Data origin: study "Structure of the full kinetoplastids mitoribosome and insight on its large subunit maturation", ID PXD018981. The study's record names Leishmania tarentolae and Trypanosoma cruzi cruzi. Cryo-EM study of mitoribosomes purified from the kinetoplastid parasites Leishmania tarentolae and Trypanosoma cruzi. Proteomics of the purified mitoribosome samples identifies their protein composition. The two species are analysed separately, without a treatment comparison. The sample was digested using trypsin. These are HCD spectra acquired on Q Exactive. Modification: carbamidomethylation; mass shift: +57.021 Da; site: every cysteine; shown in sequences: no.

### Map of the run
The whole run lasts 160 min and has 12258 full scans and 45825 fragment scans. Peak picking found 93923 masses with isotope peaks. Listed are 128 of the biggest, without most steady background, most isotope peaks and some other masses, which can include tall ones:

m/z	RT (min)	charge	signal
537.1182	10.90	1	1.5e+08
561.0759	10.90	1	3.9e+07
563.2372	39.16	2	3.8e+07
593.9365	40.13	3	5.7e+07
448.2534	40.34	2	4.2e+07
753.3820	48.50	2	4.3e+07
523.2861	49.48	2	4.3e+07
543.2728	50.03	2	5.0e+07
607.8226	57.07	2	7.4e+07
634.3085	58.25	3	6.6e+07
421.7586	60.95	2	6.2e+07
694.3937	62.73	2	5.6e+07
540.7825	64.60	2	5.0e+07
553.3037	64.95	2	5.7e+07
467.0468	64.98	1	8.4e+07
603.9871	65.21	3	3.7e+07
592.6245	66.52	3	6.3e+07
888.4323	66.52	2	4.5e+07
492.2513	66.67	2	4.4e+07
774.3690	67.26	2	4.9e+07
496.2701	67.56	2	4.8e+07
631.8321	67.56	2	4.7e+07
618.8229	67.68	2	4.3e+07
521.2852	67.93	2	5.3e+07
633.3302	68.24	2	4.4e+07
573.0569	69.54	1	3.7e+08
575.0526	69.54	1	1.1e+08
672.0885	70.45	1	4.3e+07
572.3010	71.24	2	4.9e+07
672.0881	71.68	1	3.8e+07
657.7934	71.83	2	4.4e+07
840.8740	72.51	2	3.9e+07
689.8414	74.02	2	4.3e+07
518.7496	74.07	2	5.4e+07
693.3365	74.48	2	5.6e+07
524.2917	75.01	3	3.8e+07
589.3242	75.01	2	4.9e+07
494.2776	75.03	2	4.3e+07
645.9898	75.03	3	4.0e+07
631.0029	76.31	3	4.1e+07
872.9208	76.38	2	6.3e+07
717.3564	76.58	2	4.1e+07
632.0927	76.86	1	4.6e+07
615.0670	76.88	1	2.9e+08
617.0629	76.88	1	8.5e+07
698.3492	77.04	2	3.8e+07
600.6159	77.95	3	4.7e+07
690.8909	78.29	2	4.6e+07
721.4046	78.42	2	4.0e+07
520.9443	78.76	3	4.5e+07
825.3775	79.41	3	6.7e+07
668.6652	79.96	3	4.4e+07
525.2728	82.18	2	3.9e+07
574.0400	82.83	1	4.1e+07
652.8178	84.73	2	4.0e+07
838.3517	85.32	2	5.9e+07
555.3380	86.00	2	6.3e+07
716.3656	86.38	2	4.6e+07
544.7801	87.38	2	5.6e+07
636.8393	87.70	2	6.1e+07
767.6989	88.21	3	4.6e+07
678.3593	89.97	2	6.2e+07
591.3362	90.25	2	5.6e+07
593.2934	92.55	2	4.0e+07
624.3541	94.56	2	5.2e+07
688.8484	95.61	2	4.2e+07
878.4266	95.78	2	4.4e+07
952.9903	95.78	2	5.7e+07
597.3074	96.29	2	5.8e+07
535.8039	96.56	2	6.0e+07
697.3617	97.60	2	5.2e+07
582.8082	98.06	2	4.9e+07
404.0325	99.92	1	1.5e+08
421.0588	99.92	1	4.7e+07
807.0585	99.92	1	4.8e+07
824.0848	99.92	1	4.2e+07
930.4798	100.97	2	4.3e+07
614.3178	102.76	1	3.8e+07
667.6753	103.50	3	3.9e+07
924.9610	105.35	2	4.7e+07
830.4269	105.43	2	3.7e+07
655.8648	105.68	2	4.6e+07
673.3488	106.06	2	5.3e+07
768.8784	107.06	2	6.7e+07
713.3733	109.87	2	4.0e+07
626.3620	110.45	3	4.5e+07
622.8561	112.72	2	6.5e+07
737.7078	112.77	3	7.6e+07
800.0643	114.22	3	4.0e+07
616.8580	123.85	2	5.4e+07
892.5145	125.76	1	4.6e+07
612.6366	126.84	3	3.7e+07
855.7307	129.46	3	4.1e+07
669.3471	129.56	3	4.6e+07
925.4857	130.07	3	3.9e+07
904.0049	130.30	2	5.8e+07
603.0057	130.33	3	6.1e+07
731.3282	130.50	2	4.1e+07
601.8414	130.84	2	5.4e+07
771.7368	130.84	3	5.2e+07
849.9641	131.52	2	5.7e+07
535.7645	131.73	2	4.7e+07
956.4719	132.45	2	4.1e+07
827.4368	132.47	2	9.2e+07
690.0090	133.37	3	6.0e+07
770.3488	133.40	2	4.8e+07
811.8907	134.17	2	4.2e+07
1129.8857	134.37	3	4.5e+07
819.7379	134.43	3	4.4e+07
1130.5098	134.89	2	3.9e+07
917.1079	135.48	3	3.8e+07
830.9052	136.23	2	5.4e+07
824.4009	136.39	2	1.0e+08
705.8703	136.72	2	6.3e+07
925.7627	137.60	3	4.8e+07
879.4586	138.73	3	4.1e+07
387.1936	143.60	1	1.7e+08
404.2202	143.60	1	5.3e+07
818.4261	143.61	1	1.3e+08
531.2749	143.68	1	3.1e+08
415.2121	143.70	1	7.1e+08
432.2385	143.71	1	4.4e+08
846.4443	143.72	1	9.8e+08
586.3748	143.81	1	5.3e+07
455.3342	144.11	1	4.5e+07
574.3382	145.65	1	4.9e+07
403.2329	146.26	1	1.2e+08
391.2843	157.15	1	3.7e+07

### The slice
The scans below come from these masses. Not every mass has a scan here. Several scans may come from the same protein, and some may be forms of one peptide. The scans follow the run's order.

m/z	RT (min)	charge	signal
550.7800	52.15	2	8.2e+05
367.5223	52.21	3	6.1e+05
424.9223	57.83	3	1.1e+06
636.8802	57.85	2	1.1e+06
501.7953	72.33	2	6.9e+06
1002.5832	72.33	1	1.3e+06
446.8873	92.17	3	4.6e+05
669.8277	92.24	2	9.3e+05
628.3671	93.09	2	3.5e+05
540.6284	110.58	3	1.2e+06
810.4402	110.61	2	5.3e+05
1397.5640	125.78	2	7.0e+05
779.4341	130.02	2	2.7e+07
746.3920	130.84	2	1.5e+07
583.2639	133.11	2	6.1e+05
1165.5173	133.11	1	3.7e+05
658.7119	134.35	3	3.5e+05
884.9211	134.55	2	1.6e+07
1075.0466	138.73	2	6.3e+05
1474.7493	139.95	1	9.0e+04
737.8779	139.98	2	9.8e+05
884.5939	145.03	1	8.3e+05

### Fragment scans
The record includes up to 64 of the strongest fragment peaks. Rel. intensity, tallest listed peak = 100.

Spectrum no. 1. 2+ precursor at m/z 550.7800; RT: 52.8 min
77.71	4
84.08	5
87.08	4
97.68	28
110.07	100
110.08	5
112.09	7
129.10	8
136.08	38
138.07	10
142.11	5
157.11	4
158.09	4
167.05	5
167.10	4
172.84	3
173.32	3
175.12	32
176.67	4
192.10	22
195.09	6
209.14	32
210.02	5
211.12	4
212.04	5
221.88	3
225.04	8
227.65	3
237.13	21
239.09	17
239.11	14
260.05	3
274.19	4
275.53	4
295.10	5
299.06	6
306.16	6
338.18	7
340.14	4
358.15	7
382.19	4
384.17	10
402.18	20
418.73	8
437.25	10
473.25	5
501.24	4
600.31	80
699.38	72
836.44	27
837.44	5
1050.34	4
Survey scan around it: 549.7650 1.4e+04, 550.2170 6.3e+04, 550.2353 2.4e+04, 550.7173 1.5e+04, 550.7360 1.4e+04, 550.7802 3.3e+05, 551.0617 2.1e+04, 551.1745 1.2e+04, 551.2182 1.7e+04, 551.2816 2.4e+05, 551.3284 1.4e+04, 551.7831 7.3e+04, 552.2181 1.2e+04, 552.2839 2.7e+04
Peptide: YTHVYYVR
Probability correct: 0.99
Marked peaks: [(175.12, "y1"), (274.19, "y2"), (437.25, "y3"), (600.31, "y4"), (699.38, "y5"), (836.44, "y6"), (418.73, "y6 2+"), (402.18, "b3"), (501.24, "b4"), (157.11, "y1-H2O"), (158.09, "y1-NH3"), (384.17, "b3-H2O"), (473.25, "a4"), (209.14, "int HV-CO"), (211.12, "int TH-CO"), (237.13, "int HV"), (239.11, "int TH"), (338.18, "int THV"), (110.07, "imm. H"), (112.09, "imm. R-NH3"), (136.08, "imm. Y")]

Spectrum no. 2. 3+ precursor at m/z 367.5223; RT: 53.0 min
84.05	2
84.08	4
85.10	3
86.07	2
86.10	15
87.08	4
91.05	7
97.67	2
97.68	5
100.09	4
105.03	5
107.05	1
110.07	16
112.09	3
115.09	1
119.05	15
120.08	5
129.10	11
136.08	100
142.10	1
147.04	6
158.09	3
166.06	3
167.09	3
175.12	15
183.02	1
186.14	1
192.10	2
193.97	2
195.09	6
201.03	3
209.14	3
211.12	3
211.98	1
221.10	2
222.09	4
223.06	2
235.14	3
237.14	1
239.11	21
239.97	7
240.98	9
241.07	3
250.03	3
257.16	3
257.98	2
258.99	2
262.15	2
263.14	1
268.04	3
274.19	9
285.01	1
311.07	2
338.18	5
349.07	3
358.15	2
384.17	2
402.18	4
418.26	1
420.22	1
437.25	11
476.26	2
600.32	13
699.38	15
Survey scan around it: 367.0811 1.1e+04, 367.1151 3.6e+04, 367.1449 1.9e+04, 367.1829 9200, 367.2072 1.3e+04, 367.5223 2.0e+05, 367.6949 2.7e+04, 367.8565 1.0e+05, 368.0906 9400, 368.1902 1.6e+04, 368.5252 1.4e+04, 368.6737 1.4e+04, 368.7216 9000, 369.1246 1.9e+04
Same neutral mass as scan 1, at another charge and at about the same time. Recurring here: scan 1's b3, y1, y2, y3, y4 and y5.
Peptide: YTHVYYVR
Probability correct: 0.99
Marked peaks: [(175.12, "y1"), (274.19, "y2"), (437.25, "y3"), (600.32, "y4"), (699.38, "y5"), (402.18, "b3"), (158.09, "y1-NH3"), (257.16, "y2-NH3"), (420.22, "y3-NH3"), (384.17, "b3-H2O"), (209.14, "int HV-CO"), (211.12, "int TH-CO"), (221.10, "int TH-H2O"), (235.14, "int VY-CO"), (237.14, "int HV"), (239.11, "int TH"), (263.14, "int VY"), (338.18, "int THV"), (110.07, "imm. H"), (112.09, "imm. R-NH3"), (136.08, "imm. Y")]

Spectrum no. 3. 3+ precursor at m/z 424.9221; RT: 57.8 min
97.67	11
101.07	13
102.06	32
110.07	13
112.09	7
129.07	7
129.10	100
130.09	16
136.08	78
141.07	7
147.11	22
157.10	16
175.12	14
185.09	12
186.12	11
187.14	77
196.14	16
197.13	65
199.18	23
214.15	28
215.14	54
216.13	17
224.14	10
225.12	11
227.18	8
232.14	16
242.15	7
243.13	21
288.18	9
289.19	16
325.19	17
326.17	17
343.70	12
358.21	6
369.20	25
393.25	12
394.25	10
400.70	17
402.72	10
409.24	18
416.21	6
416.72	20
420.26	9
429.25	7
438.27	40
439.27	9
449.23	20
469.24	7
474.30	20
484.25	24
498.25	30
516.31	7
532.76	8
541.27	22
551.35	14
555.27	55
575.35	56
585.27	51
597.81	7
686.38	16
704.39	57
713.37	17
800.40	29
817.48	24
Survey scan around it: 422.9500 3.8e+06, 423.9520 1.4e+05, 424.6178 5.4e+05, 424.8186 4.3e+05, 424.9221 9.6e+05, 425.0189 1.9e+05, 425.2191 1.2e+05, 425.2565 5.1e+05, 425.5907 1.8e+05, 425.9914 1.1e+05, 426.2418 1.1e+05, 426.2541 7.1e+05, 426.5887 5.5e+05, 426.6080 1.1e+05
Peptide: QLTLIETGKAAK
Probability correct: 0.99
Marked peaks: [(147.11, "y1"), (289.19, "y3"), (474.30, "y5"), (575.35, "y6"), (288.18, "y6 2+"), (704.39, "y7"), (817.48, "y8"), (409.24, "y8 2+"), (516.31, "y10 2+"), (242.15, "b2"), (129.10, "y1-H2O"), (130.09, "y1-NH3"), (686.38, "y7-H2O"), (343.70, "y7-H2O 2+"), (224.14, "b2-H2O"), (225.12, "b2-NH3"), (325.19, "b3-H2O"), (326.17, "b3-NH3"), (438.27, "b4-H2O"), (551.35, "b5-H2O"), (101.07, "a1"), (214.15, "a2"), (358.21, "int TGKA"), (416.21, "int ETGK"), (102.06, "imm. E")]
Looks chimeric with: RQMRPYYNLPSKSEHGR/5 at m/z 424.62, with y1 175.12, y2 232.14, y3 369.20, y5 585.27, y6 713.37, y7 800.40

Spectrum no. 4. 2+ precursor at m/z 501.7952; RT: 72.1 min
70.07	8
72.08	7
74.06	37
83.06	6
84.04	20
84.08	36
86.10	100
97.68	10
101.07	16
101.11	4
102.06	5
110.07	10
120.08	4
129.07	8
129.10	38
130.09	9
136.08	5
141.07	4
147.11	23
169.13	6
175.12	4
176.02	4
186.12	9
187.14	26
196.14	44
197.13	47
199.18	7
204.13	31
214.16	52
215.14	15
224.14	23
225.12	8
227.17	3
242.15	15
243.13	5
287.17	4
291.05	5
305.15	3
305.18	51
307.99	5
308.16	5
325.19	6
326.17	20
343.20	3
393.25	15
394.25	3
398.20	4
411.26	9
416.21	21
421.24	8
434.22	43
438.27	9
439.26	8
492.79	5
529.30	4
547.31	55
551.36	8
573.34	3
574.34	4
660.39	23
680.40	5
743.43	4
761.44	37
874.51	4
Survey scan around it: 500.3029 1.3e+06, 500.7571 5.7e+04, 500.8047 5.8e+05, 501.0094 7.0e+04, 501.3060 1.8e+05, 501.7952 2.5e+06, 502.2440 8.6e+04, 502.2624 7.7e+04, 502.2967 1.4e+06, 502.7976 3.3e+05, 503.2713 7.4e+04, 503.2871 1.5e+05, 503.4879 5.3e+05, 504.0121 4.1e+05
Against scan 3, the neutral mass is about 270.17 Da lighter. Shared peaks include that scan's b2 and y1. Shifted by that mass: scan 3's y5 to 204.13 (y2 here), y6 to 305.18 (y3 here), y7 to 434.22 (y4 here), y8 to 547.31 (y5 here).
Peptide: QLTLIETGK
Probability correct: 0.99
Marked peaks: [(147.11, "y1"), (204.13, "y2"), (305.18, "y3"), (434.22, "y4"), (547.31, "y5"), (660.39, "y6"), (761.44, "y7"), (242.15, "b2"), (343.20, "b3"), (129.10, "y1-H2O"), (130.09, "y1-NH3"), (186.12, "y2-H2O"), (287.17, "y3-H2O"), (416.21, "y4-H2O"), (529.30, "y5-H2O"), (743.43, "y7-H2O"), (224.14, "b2-H2O"), (225.12, "b2-NH3"), (325.19, "b3-H2O"), (326.17, "b3-NH3"), (438.27, "b4-H2O"), (439.26, "b4-NH3"), (551.36, "b5-H2O"), (680.40, "b6-H2O"), (101.07, "a1"), (214.16, "a2"), (492.79, "parent-H2O 2+"), (187.14, "int LT-CO"), (197.13, "int LT-H2O"), (199.18, "int LI-CO"), (215.14, "int LT"), (227.17, "int LI"), (243.13, "int IE"), (74.06, "imm. T"), (84.04, "imm. E-H2O"), (84.08, "imm. K-NH3"), (86.10, "imm. L/I"), (101.11, "imm. K"), (102.06, "imm. E")]

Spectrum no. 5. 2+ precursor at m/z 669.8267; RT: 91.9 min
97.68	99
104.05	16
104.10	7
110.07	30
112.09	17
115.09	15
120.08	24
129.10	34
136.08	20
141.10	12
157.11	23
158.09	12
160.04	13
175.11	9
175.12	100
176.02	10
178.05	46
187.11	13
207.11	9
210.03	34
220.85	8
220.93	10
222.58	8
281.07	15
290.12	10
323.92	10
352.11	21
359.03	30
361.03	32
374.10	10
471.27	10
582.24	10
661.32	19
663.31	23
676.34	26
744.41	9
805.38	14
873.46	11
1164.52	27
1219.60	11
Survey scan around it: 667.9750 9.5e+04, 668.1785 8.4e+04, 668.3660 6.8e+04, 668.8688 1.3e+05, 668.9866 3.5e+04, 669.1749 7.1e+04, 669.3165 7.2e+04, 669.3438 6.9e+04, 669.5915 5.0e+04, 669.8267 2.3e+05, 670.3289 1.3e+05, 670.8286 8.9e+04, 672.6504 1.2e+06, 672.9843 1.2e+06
Peptide: RQLYDELMDR
Probability correct: 0.90
Marked peaks: [(175.12, "y1"), (663.31, "y5"), (676.34, "b5"), (805.38, "b6"), (1164.52, "b9"), (157.11, "y1-H2O"), (158.09, "y1-NH3"), (661.32, "parent-NH3 2+"), (104.05, "imm. M"), (112.09, "imm. R-NH3"), (136.08, "imm. Y")]

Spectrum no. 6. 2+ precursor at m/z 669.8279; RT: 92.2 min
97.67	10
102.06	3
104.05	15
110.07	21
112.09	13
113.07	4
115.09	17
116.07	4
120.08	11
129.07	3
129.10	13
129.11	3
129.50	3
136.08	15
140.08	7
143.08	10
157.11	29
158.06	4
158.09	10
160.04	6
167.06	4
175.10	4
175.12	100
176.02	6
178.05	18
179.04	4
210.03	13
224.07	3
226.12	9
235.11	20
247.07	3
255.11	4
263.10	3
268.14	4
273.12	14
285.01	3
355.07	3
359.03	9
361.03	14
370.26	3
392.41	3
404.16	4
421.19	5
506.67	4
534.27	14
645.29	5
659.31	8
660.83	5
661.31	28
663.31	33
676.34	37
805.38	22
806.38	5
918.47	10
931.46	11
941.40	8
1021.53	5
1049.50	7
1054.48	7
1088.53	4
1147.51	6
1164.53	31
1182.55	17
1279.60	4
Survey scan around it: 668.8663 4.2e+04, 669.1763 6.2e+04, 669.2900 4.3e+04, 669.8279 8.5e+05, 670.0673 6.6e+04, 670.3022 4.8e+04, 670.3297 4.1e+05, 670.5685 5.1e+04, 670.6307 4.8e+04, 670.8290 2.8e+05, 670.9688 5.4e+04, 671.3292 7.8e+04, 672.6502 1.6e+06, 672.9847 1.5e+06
Same precursor as scan 5 and at about the same time. Recurring here: that scan's b5, b6, b9, y1 and y5.
Peptide: RQLYDELMDR
Probability correct: 0.99
Marked peaks: [(175.12, "y1"), (421.19, "y3"), (534.27, "y4"), (663.31, "y5"), (941.40, "y7"), (1054.48, "y8"), (1182.55, "y9"), (676.34, "b5"), (805.38, "b6"), (918.47, "b7"), (1049.50, "b8"), (1164.53, "b9"), (157.11, "y1-H2O"), (158.09, "y1-NH3"), (273.12, "y2-NH3"), (404.16, "y3-NH3"), (645.29, "y5-H2O"), (268.14, "b2-NH3"), (659.31, "b5-NH3"), (1147.51, "b9-NH3"), (129.11, "a1"), (370.26, "a3"), (660.83, "parent-H2O 2+"), (661.31, "parent-NH3 2+"), (247.07, "int MD"), (102.06, "imm. E"), (104.05, "imm. M"), (112.09, "imm. R-NH3"), (136.08, "imm. Y")]

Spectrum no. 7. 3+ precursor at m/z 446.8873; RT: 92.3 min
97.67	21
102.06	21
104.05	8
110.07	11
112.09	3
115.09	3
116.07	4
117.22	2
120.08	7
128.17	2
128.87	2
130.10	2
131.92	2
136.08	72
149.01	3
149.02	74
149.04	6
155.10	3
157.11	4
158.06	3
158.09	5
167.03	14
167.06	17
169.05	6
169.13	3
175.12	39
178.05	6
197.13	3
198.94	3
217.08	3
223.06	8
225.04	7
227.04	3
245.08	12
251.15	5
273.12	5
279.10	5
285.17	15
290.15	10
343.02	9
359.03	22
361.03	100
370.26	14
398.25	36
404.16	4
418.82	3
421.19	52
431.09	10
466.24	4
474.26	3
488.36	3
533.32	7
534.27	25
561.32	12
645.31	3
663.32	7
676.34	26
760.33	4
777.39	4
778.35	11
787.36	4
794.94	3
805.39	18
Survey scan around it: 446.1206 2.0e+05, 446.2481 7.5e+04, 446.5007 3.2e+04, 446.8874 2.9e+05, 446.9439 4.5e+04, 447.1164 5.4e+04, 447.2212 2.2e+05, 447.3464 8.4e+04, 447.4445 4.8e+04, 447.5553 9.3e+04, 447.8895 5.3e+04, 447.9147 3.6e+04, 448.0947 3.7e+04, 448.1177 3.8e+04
Same neutral mass as scan 6, at another charge and at about the same time. Shared peaks include scan 6's b5, b6, y1, y3, y4 and y5.
Peptide: RQLYDELMDR
Probability correct: 0.99
Marked peaks: [(175.12, "y1"), (290.15, "y2"), (421.19, "y3"), (534.27, "y4"), (663.32, "y5"), (778.35, "y6"), (285.17, "b2"), (398.25, "b3"), (561.32, "b4"), (676.34, "b5"), (805.39, "b6"), (157.11, "y1-H2O"), (158.09, "y1-NH3"), (273.12, "y2-NH3"), (404.16, "y3-NH3"), (645.31, "y5-H2O"), (760.33, "y6-H2O"), (787.36, "b6-H2O"), (370.26, "a3"), (533.32, "a4"), (777.39, "a6"), (217.08, "int DE-CO"), (245.08, "int DE"), (279.10, "int YD"), (102.06, "imm. E"), (104.05, "imm. M"), (112.09, "imm. R-NH3"), (136.08, "imm. Y")]

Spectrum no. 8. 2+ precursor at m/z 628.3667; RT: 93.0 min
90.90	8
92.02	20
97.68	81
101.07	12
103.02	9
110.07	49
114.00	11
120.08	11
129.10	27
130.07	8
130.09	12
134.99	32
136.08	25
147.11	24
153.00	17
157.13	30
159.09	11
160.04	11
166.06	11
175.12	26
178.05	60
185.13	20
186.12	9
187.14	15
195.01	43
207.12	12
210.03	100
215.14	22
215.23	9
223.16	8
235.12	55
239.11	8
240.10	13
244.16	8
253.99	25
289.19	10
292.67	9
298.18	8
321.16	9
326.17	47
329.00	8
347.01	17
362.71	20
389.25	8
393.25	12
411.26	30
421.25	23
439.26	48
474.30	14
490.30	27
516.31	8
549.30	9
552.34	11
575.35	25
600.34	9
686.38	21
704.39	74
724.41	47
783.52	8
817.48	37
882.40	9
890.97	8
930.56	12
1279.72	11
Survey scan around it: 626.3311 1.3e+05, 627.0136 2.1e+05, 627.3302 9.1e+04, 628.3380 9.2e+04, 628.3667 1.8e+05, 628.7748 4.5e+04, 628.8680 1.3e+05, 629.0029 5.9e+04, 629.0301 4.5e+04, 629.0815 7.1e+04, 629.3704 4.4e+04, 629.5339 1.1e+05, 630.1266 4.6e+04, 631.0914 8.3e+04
Compared with scan 3, the neutral mass is about 17.03 Da lighter. Recurring here: that scan's y1, y3, y5, y6, y7, y8 and y10 2+.
Peptide: [Gln->pyro-Glu]-QLTLIETGKAAK
Probability correct: 0.99
Marked peaks: [(147.11, "y1"), (289.19, "y3"), (474.30, "y5"), (575.35, "y6"), (704.39, "y7"), (817.48, "y8"), (930.56, "y9"), (516.31, "y10 2+"), (326.17, "b3"), (439.26, "b4"), (552.34, "b5"), (129.10, "y1-H2O"), (130.09, "y1-NH3"), (686.38, "y7-H2O"), (421.25, "b4-H2O"), (298.18, "a3"), (411.26, "a4"), (101.07, "imm. Q")]

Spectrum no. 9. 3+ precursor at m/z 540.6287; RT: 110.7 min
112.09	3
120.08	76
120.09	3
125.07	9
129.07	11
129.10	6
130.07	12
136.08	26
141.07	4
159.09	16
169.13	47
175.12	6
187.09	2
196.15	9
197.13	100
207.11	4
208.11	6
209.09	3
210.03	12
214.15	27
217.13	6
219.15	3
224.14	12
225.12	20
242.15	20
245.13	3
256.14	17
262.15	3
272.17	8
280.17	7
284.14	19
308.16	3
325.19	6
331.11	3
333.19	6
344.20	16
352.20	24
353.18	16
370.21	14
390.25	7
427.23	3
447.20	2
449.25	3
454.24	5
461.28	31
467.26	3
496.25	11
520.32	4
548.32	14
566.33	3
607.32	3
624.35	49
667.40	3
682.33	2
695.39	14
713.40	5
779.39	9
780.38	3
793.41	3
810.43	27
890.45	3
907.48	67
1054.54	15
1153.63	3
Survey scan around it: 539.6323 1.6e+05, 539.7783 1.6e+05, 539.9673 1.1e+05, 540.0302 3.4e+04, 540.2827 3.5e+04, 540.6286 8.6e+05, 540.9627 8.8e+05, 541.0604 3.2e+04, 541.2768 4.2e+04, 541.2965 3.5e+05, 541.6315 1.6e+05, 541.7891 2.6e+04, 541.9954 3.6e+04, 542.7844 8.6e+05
Peptide: QLQPVFPWYASRK
Probability correct: 0.99
Marked peaks: [(390.25, "y3"), (461.28, "y4"), (624.35, "y5"), (810.43, "y6"), (907.48, "y7"), (454.24, "y7 2+"), (1054.54, "y8"), (242.15, "b2"), (370.21, "b3"), (467.26, "b4"), (566.33, "b5"), (713.40, "b6"), (129.10, "y1-H2O"), (607.32, "y5-NH3"), (890.45, "y7-NH3"), (224.14, "b2-H2O"), (225.12, "b2-NH3"), (352.20, "b3-H2O"), (353.18, "b3-NH3"), (449.25, "b4-H2O"), (548.32, "b5-H2O"), (695.39, "b6-H2O"), (214.15, "a2"), (169.13, "int PV-CO"), (197.13, "int PV"), (217.13, "int FP-CO"), (245.13, "int FP"), (256.14, "int PW-CO"), (284.14, "int PW"), (325.19, "int QPV"), (344.20, "int PVF"), (447.20, "int PWY"), (112.09, "imm. R-NH3"), (120.08, "imm. F"), (136.08, "imm. Y"), (159.09, "imm. W")]

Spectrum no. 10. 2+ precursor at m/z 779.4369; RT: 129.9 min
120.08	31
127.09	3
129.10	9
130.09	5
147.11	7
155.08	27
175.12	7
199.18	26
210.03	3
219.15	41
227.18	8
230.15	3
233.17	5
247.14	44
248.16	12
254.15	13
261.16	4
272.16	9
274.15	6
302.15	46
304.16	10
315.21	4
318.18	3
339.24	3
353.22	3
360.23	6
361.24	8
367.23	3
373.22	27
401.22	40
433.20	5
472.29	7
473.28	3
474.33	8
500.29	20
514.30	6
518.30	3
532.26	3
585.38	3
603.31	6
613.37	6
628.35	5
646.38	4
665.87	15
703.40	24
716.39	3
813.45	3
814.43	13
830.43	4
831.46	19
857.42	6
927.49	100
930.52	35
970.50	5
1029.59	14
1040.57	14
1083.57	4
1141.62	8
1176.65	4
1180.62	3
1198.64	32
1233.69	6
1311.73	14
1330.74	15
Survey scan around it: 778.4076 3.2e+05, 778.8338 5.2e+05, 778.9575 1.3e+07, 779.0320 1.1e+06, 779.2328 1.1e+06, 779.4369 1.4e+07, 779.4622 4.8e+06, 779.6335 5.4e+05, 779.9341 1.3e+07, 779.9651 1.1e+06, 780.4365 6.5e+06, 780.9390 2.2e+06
Peptide: VFLGTLPNLAVEER
Probability correct: 0.99
Marked peaks: [(175.12, "y1"), (304.16, "y2"), (433.20, "y3"), (603.31, "y5"), (716.39, "y6"), (830.43, "y7"), (927.49, "y8"), (1040.57, "y9"), (1141.62, "y10"), (1198.64, "y11"), (1311.73, "y12"), (247.14, "b2"), (360.23, "b3"), (518.30, "b5"), (1180.62, "y11-H2O"), (500.29, "b5-H2O"), (613.37, "b6-H2O"), (219.15, "a2"), (233.17, "int FL-CO"), (254.15, "int LGT-H2O"), (261.16, "int FL"), (272.16, "int LGT"), (318.18, "int FLG"), (120.08, "imm. F")]
Looks chimeric with: IIPGFVVQGGDILTK/2 at m/z 778.96, with y1 147.11, b2 227.18, y2 248.16, y3 361.24, y4 474.33, y6 646.38, y7 703.40, y8 831.46, y9 930.52, y10 1029.59, y12 1233.69, y13 1330.74

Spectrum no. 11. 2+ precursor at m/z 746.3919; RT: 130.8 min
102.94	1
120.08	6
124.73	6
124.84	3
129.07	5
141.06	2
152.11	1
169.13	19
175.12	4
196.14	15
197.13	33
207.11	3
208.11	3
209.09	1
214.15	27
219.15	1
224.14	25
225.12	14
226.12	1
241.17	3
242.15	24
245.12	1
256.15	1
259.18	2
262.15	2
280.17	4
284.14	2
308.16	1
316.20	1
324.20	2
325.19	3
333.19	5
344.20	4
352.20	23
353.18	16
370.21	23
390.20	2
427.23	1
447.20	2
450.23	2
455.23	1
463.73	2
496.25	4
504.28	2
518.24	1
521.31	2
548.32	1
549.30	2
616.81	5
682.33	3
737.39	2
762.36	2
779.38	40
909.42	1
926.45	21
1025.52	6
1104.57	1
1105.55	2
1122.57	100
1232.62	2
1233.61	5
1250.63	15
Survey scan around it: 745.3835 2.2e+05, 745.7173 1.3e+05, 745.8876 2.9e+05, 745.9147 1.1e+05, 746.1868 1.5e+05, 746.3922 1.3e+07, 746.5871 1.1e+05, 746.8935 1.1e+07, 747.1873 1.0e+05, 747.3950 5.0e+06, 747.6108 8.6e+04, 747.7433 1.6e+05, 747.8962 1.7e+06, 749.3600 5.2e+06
Against scan 9, the neutral mass is about 128.10 Da lighter. The peaks in common include scan 9's b2 and b3. Shifted by that mass: scan 9's y3 to 262.15 (y2 here), y4 to 333.19 (y3 here), y5 to 496.25 (y4 here), y6 to 682.33 (y5 here), y7 to 779.38 (y6 here).
Peptide: QLQPVFPWYASR
Probability correct: 0.99
Marked peaks: [(175.12, "y1"), (262.15, "y2"), (333.19, "y3"), (496.25, "y4"), (682.33, "y5"), (779.38, "y6"), (390.20, "y6 2+"), (926.45, "y7"), (463.73, "y7 2+"), (1025.52, "y8"), (1122.57, "y9"), (1250.63, "y10"), (242.15, "b2"), (370.21, "b3"), (245.12, "y2-NH3"), (762.36, "y6-NH3"), (909.42, "y7-NH3"), (1104.57, "y9-H2O"), (1105.55, "y9-NH3"), (1232.62, "y10-H2O"), (1233.61, "y10-NH3"), (616.81, "y10-H2O 2+"), (224.14, "b2-H2O"), (225.12, "b2-NH3"), (352.20, "b3-H2O"), (353.18, "b3-NH3"), (450.23, "b4-NH3"), (548.32, "b5-H2O"), (549.30, "b5-NH3"), (214.15, "a2"), (737.39, "parent-H2O 2+"), (169.13, "int PV-CO"), (197.13, "int PV"), (256.15, "int PW-CO"), (284.14, "int PW"), (325.19, "int QPV"), (344.20, "int PVF"), (447.20, "int PWY"), (518.24, "int PWYA"), (120.08, "imm. F")]

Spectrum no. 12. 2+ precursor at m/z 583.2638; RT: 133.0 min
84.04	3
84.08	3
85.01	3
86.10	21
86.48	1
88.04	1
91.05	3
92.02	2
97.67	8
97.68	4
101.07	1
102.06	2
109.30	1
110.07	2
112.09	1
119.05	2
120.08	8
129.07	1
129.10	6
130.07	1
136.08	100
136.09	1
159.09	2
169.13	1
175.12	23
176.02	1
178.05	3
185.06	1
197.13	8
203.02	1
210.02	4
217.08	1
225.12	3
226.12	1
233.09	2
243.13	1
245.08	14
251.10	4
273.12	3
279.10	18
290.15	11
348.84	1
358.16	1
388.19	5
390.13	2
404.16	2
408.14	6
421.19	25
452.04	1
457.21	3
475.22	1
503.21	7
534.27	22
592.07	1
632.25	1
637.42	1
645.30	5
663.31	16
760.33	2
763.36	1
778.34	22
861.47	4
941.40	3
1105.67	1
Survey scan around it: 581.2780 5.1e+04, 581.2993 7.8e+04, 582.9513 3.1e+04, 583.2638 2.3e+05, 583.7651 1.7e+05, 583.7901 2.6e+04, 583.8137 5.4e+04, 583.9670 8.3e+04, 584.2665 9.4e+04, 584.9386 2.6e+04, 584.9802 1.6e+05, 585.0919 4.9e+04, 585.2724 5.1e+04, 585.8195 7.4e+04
Against scan 5, the neutral mass is about 173.13 Da lighter. Recurring here: scan 5's y1 and y5. Moved by the same mass: that scan's b5 to 503.21 (b4 here), b6 to 632.25 (b5 here).
Peptide: [Gln->pyro-Glu]-QLYDELMDR
Probability correct: 0.99
Marked peaks: [(175.12, "y1"), (290.15, "y2"), (421.19, "y3"), (534.27, "y4"), (663.31, "y5"), (778.34, "y6"), (941.40, "y7"), (225.12, "b2"), (388.19, "b3"), (503.21, "b4"), (632.25, "b5"), (273.12, "y2-NH3"), (404.16, "y3-NH3"), (645.30, "y5-H2O"), (760.33, "y6-H2O"), (84.04, "a1"), (197.13, "a2"), (475.22, "a4"), (217.08, "int DE-CO"), (243.13, "int EL"), (245.08, "int DE"), (251.10, "int YD-CO"), (279.10, "int YD"), (358.16, "int DEL"), (390.13, "int YDE-H2O"), (408.14, "int YDE"), (86.10, "imm. L/I"), (88.04, "imm. D"), (101.07, "imm. Q"), (102.06, "imm. E"), (112.09, "imm. R-NH3"), (136.08, "imm. Y")]

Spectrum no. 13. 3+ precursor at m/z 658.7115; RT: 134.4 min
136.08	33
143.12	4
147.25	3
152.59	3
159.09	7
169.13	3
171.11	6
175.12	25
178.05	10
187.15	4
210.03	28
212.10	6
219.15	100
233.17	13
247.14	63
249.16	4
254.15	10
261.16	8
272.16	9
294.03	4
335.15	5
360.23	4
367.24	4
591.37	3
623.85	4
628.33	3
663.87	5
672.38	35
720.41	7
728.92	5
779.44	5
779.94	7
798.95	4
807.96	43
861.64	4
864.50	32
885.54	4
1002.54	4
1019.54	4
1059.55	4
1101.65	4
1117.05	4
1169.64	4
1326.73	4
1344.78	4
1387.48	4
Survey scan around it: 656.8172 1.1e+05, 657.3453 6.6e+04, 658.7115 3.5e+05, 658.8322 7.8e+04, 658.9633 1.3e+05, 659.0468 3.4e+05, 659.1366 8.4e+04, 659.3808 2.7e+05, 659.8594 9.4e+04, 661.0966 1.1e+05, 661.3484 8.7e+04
Relative to scan 10, this peptide measures about 416.25 Da heavier. Shared peaks include that scan's b2, b3 and y1. Moved by the same mass: scan 10's y2 to 720.41 (y5 here).
Peptide: VFLGTLPNLAVEERFLR
Probability correct: 0.99
Marked peaks: [(175.12, "y1"), (591.37, "y4"), (720.41, "y5"), (623.85, "y10 2+"), (672.38, "y11 2+"), (728.92, "y12 2+"), (779.44, "y13 2+"), (807.96, "y14 2+"), (864.50, "y15 2+"), (247.14, "b2"), (360.23, "b3"), (1002.54, "y8-NH3"), (798.95, "y14-H2O 2+"), (219.15, "a2"), (143.12, "int LG-CO"), (171.11, "int LG"), (212.10, "int PN"), (233.17, "int FL-CO"), (254.15, "int LGT-H2O"), (261.16, "int FL"), (272.16, "int LGT"), (779.94, "y13 2+ isotope")]

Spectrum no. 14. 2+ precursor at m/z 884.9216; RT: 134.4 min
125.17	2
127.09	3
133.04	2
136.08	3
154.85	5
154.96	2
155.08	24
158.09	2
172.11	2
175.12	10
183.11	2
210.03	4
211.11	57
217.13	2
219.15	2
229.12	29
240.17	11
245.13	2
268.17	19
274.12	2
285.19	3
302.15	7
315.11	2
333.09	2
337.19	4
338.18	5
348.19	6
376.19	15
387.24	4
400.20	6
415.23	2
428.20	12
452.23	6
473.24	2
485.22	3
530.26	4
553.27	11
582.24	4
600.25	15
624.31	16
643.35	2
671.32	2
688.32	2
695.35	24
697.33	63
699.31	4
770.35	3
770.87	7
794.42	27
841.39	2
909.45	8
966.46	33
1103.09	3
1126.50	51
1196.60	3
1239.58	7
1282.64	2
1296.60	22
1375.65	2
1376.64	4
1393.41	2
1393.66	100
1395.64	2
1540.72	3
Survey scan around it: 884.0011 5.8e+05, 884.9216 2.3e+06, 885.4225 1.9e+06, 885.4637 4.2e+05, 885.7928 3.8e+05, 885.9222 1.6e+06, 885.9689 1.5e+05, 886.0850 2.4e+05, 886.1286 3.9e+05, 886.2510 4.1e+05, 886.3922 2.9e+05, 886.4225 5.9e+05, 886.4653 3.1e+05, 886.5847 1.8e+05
Peptide: [Acetyl]-SVFPGLCGDVAATNYR
Probability correct: 0.99
Marked peaks: [(175.12, "y1"), (338.18, "y2"), (452.23, "y3"), (553.27, "y4"), (624.31, "y5"), (695.35, "y6"), (794.42, "y7"), (909.45, "y8"), (966.46, "y9"), (1126.50, "y10"), (1239.58, "y11"), (1296.60, "y12"), (1393.66, "y13"), (697.33, "y13 2+"), (1540.72, "y14"), (770.87, "y14 2+"), (229.12, "b2"), (376.19, "b3"), (473.24, "b4"), (530.26, "b5"), (158.09, "y1-NH3"), (1375.65, "y13-H2O"), (1376.64, "y13-NH3"), (688.32, "y13-H2O 2+"), (211.11, "b2-H2O"), (348.19, "a3"), (127.09, "int PG-CO"), (155.08, "int PG"), (217.13, "int FP-CO"), (245.13, "int FP"), (268.17, "int PGL"), (274.12, "int LC"), (302.15, "int FPG"), (333.09, "int CGD"), (415.23, "int FPGL"), (428.20, "int PGLC"), (485.22, "int PGLCG"), (600.25, "int PGLCGD"), (133.04, "imm. C(cam)"), (136.08, "imm. Y")]

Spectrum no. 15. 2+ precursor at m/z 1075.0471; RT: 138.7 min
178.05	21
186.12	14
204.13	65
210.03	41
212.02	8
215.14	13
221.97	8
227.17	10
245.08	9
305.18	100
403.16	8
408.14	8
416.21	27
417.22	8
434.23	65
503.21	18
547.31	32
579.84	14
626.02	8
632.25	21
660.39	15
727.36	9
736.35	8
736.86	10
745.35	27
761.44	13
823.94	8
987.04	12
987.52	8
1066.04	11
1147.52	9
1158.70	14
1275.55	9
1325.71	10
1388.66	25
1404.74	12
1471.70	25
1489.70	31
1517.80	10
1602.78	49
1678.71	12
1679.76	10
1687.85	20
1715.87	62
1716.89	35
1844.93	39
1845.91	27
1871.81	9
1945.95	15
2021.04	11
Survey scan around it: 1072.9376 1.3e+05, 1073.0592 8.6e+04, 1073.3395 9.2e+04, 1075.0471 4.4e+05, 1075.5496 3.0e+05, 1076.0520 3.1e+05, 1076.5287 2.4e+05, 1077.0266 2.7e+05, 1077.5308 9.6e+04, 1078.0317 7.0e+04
Against scan 12, this peptide measures about 983.57 Da heavier. The peaks in common include scan 12's b4 and b5. Moved by the same mass: that scan's y1 to 1158.70 (y10 here), y3 to 1404.74 (y12 here).
Peptide: [Gln->pyro-Glu]-QLYDELMDRQLTLIETGK
Probability correct: 0.99
Marked peaks: [(204.13, "y2"), (305.18, "y3"), (434.23, "y4"), (547.31, "y5"), (660.39, "y6"), (761.44, "y7"), (1158.70, "y10"), (579.84, "y10 2+"), (1404.74, "y12"), (823.94, "y14 2+"), (503.21, "b4"), (632.25, "b5"), (745.35, "b6"), (1147.52, "b9"), (1275.55, "b10"), (1388.66, "b11"), (1489.70, "b12"), (1602.78, "b13"), (1715.87, "b14"), (1844.93, "b15"), (1945.95, "b16"), (186.12, "y2-H2O"), (416.21, "y4-H2O"), (2021.04, "y17-NH3"), (1471.70, "b12-H2O"), (736.35, "b12-H2O 2+"), (1066.04, "parent-H2O 2+"), (215.14, "int LT"), (227.17, "int LI"), (245.08, "int DE"), (408.14, "int YDE")]

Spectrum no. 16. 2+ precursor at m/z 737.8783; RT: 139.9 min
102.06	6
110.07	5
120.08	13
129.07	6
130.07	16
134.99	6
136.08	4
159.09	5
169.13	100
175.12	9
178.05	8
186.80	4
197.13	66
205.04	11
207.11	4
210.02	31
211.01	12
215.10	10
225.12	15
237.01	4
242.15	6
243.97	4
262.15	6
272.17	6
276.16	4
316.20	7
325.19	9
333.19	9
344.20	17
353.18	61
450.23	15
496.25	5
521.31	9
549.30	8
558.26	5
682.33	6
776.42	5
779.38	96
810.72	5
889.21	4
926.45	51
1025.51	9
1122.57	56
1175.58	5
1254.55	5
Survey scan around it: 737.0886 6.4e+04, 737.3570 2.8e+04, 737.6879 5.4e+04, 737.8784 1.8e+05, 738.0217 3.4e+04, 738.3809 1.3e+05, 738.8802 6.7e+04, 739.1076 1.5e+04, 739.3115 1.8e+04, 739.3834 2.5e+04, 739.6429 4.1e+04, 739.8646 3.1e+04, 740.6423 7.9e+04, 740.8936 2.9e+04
Relative to scan 11, the neutral mass is about 17.03 Da lighter. The peaks in common include that scan's y2, y3, y4, y5, y6, y7, y8 and y9. Moved by the same mass: that scan's b2 to 225.12, b3 to 353.18.
Peptide: [Gln->pyro-Glu]-QLQPVFPWYASR
Probability correct: 0.99
Marked peaks: [(175.12, "y1"), (262.15, "y2"), (333.19, "y3"), (496.25, "y4"), (682.33, "y5"), (779.38, "y6"), (926.45, "y7"), (1025.51, "y8"), (1122.57, "y9"), (225.12, "b2"), (353.18, "b3"), (450.23, "b4"), (549.30, "b5"), (207.11, "b2-H2O"), (197.13, "a2"), (325.19, "a3"), (521.31, "a5"), (242.15, "int LQ"), (344.20, "int PVF"), (120.08, "imm. F"), (136.08, "imm. Y"), (159.09, "imm. W")]

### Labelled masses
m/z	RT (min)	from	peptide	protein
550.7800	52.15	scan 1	YTHVYYVR	Uncharacterized protein (A0A640KMF6)
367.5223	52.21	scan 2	YTHVYYVR	Uncharacterized protein (A0A640KMF6)
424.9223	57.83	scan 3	QLTLIETGKAAK	Uncharacterized protein (A0A640KMF6)
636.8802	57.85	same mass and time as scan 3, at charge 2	QLTLIETGKAAK	Uncharacterized protein (A0A640KMF6)
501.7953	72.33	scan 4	QLTLIETGK	Uncharacterized protein (A0A640KMF6)
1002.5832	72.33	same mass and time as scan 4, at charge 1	QLTLIETGK	Uncharacterized protein (A0A640KMF6)
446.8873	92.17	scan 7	RQLYDELMDR	Uncharacterized protein (A0A640KMF6)
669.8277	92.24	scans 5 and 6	RQLYDELMDR	Uncharacterized protein (A0A640KMF6)
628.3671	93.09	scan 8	[Gln->pyro-Glu]-QLTLIETGKAAK	Uncharacterized protein (A0A640KMF6)
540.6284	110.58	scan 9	QLQPVFPWYASRK	Uncharacterized protein (A0A640KMF6)
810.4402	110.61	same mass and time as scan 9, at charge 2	QLQPVFPWYASRK	Uncharacterized protein (A0A640KMF6)
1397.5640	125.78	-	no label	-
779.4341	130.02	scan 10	VFLGTLPNLAVEER	Uncharacterized protein (A0A640KMF6)
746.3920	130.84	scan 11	QLQPVFPWYASR	Uncharacterized protein (A0A640KMF6)
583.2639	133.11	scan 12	[Gln->pyro-Glu]-QLYDELMDR	Uncharacterized protein (A0A640KMF6)
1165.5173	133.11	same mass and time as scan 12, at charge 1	[Gln->pyro-Glu]-QLYDELMDR	Uncharacterized protein (A0A640KMF6)
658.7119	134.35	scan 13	VFLGTLPNLAVEERFLR	Uncharacterized protein (A0A640KMF6)
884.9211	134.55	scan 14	[Acetyl]-SVFPGLCGDVAATNYR	Uncharacterized protein (A0A640KMF6)
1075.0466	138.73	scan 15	[Gln->pyro-Glu]-QLYDELMDRQLTLIETGK	Uncharacterized protein (A0A640KMF6)
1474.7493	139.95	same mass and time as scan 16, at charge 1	[Gln->pyro-Glu]-QLQPVFPWYASR	Uncharacterized protein (A0A640KMF6)
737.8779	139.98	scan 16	[Gln->pyro-Glu]-QLQPVFPWYASR	Uncharacterized protein (A0A640KMF6)
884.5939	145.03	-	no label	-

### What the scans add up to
- Scans 1, 2, 3, 4, 5, 6, 7, 8, 9, 10, 11, 12, 13, 14, 15 and 16: 11 peptides of Uncharacterized protein (LtaPh_3028900, A0A640KMF6). These scans cover residues 2-47 and 72-101 of its 457 residues.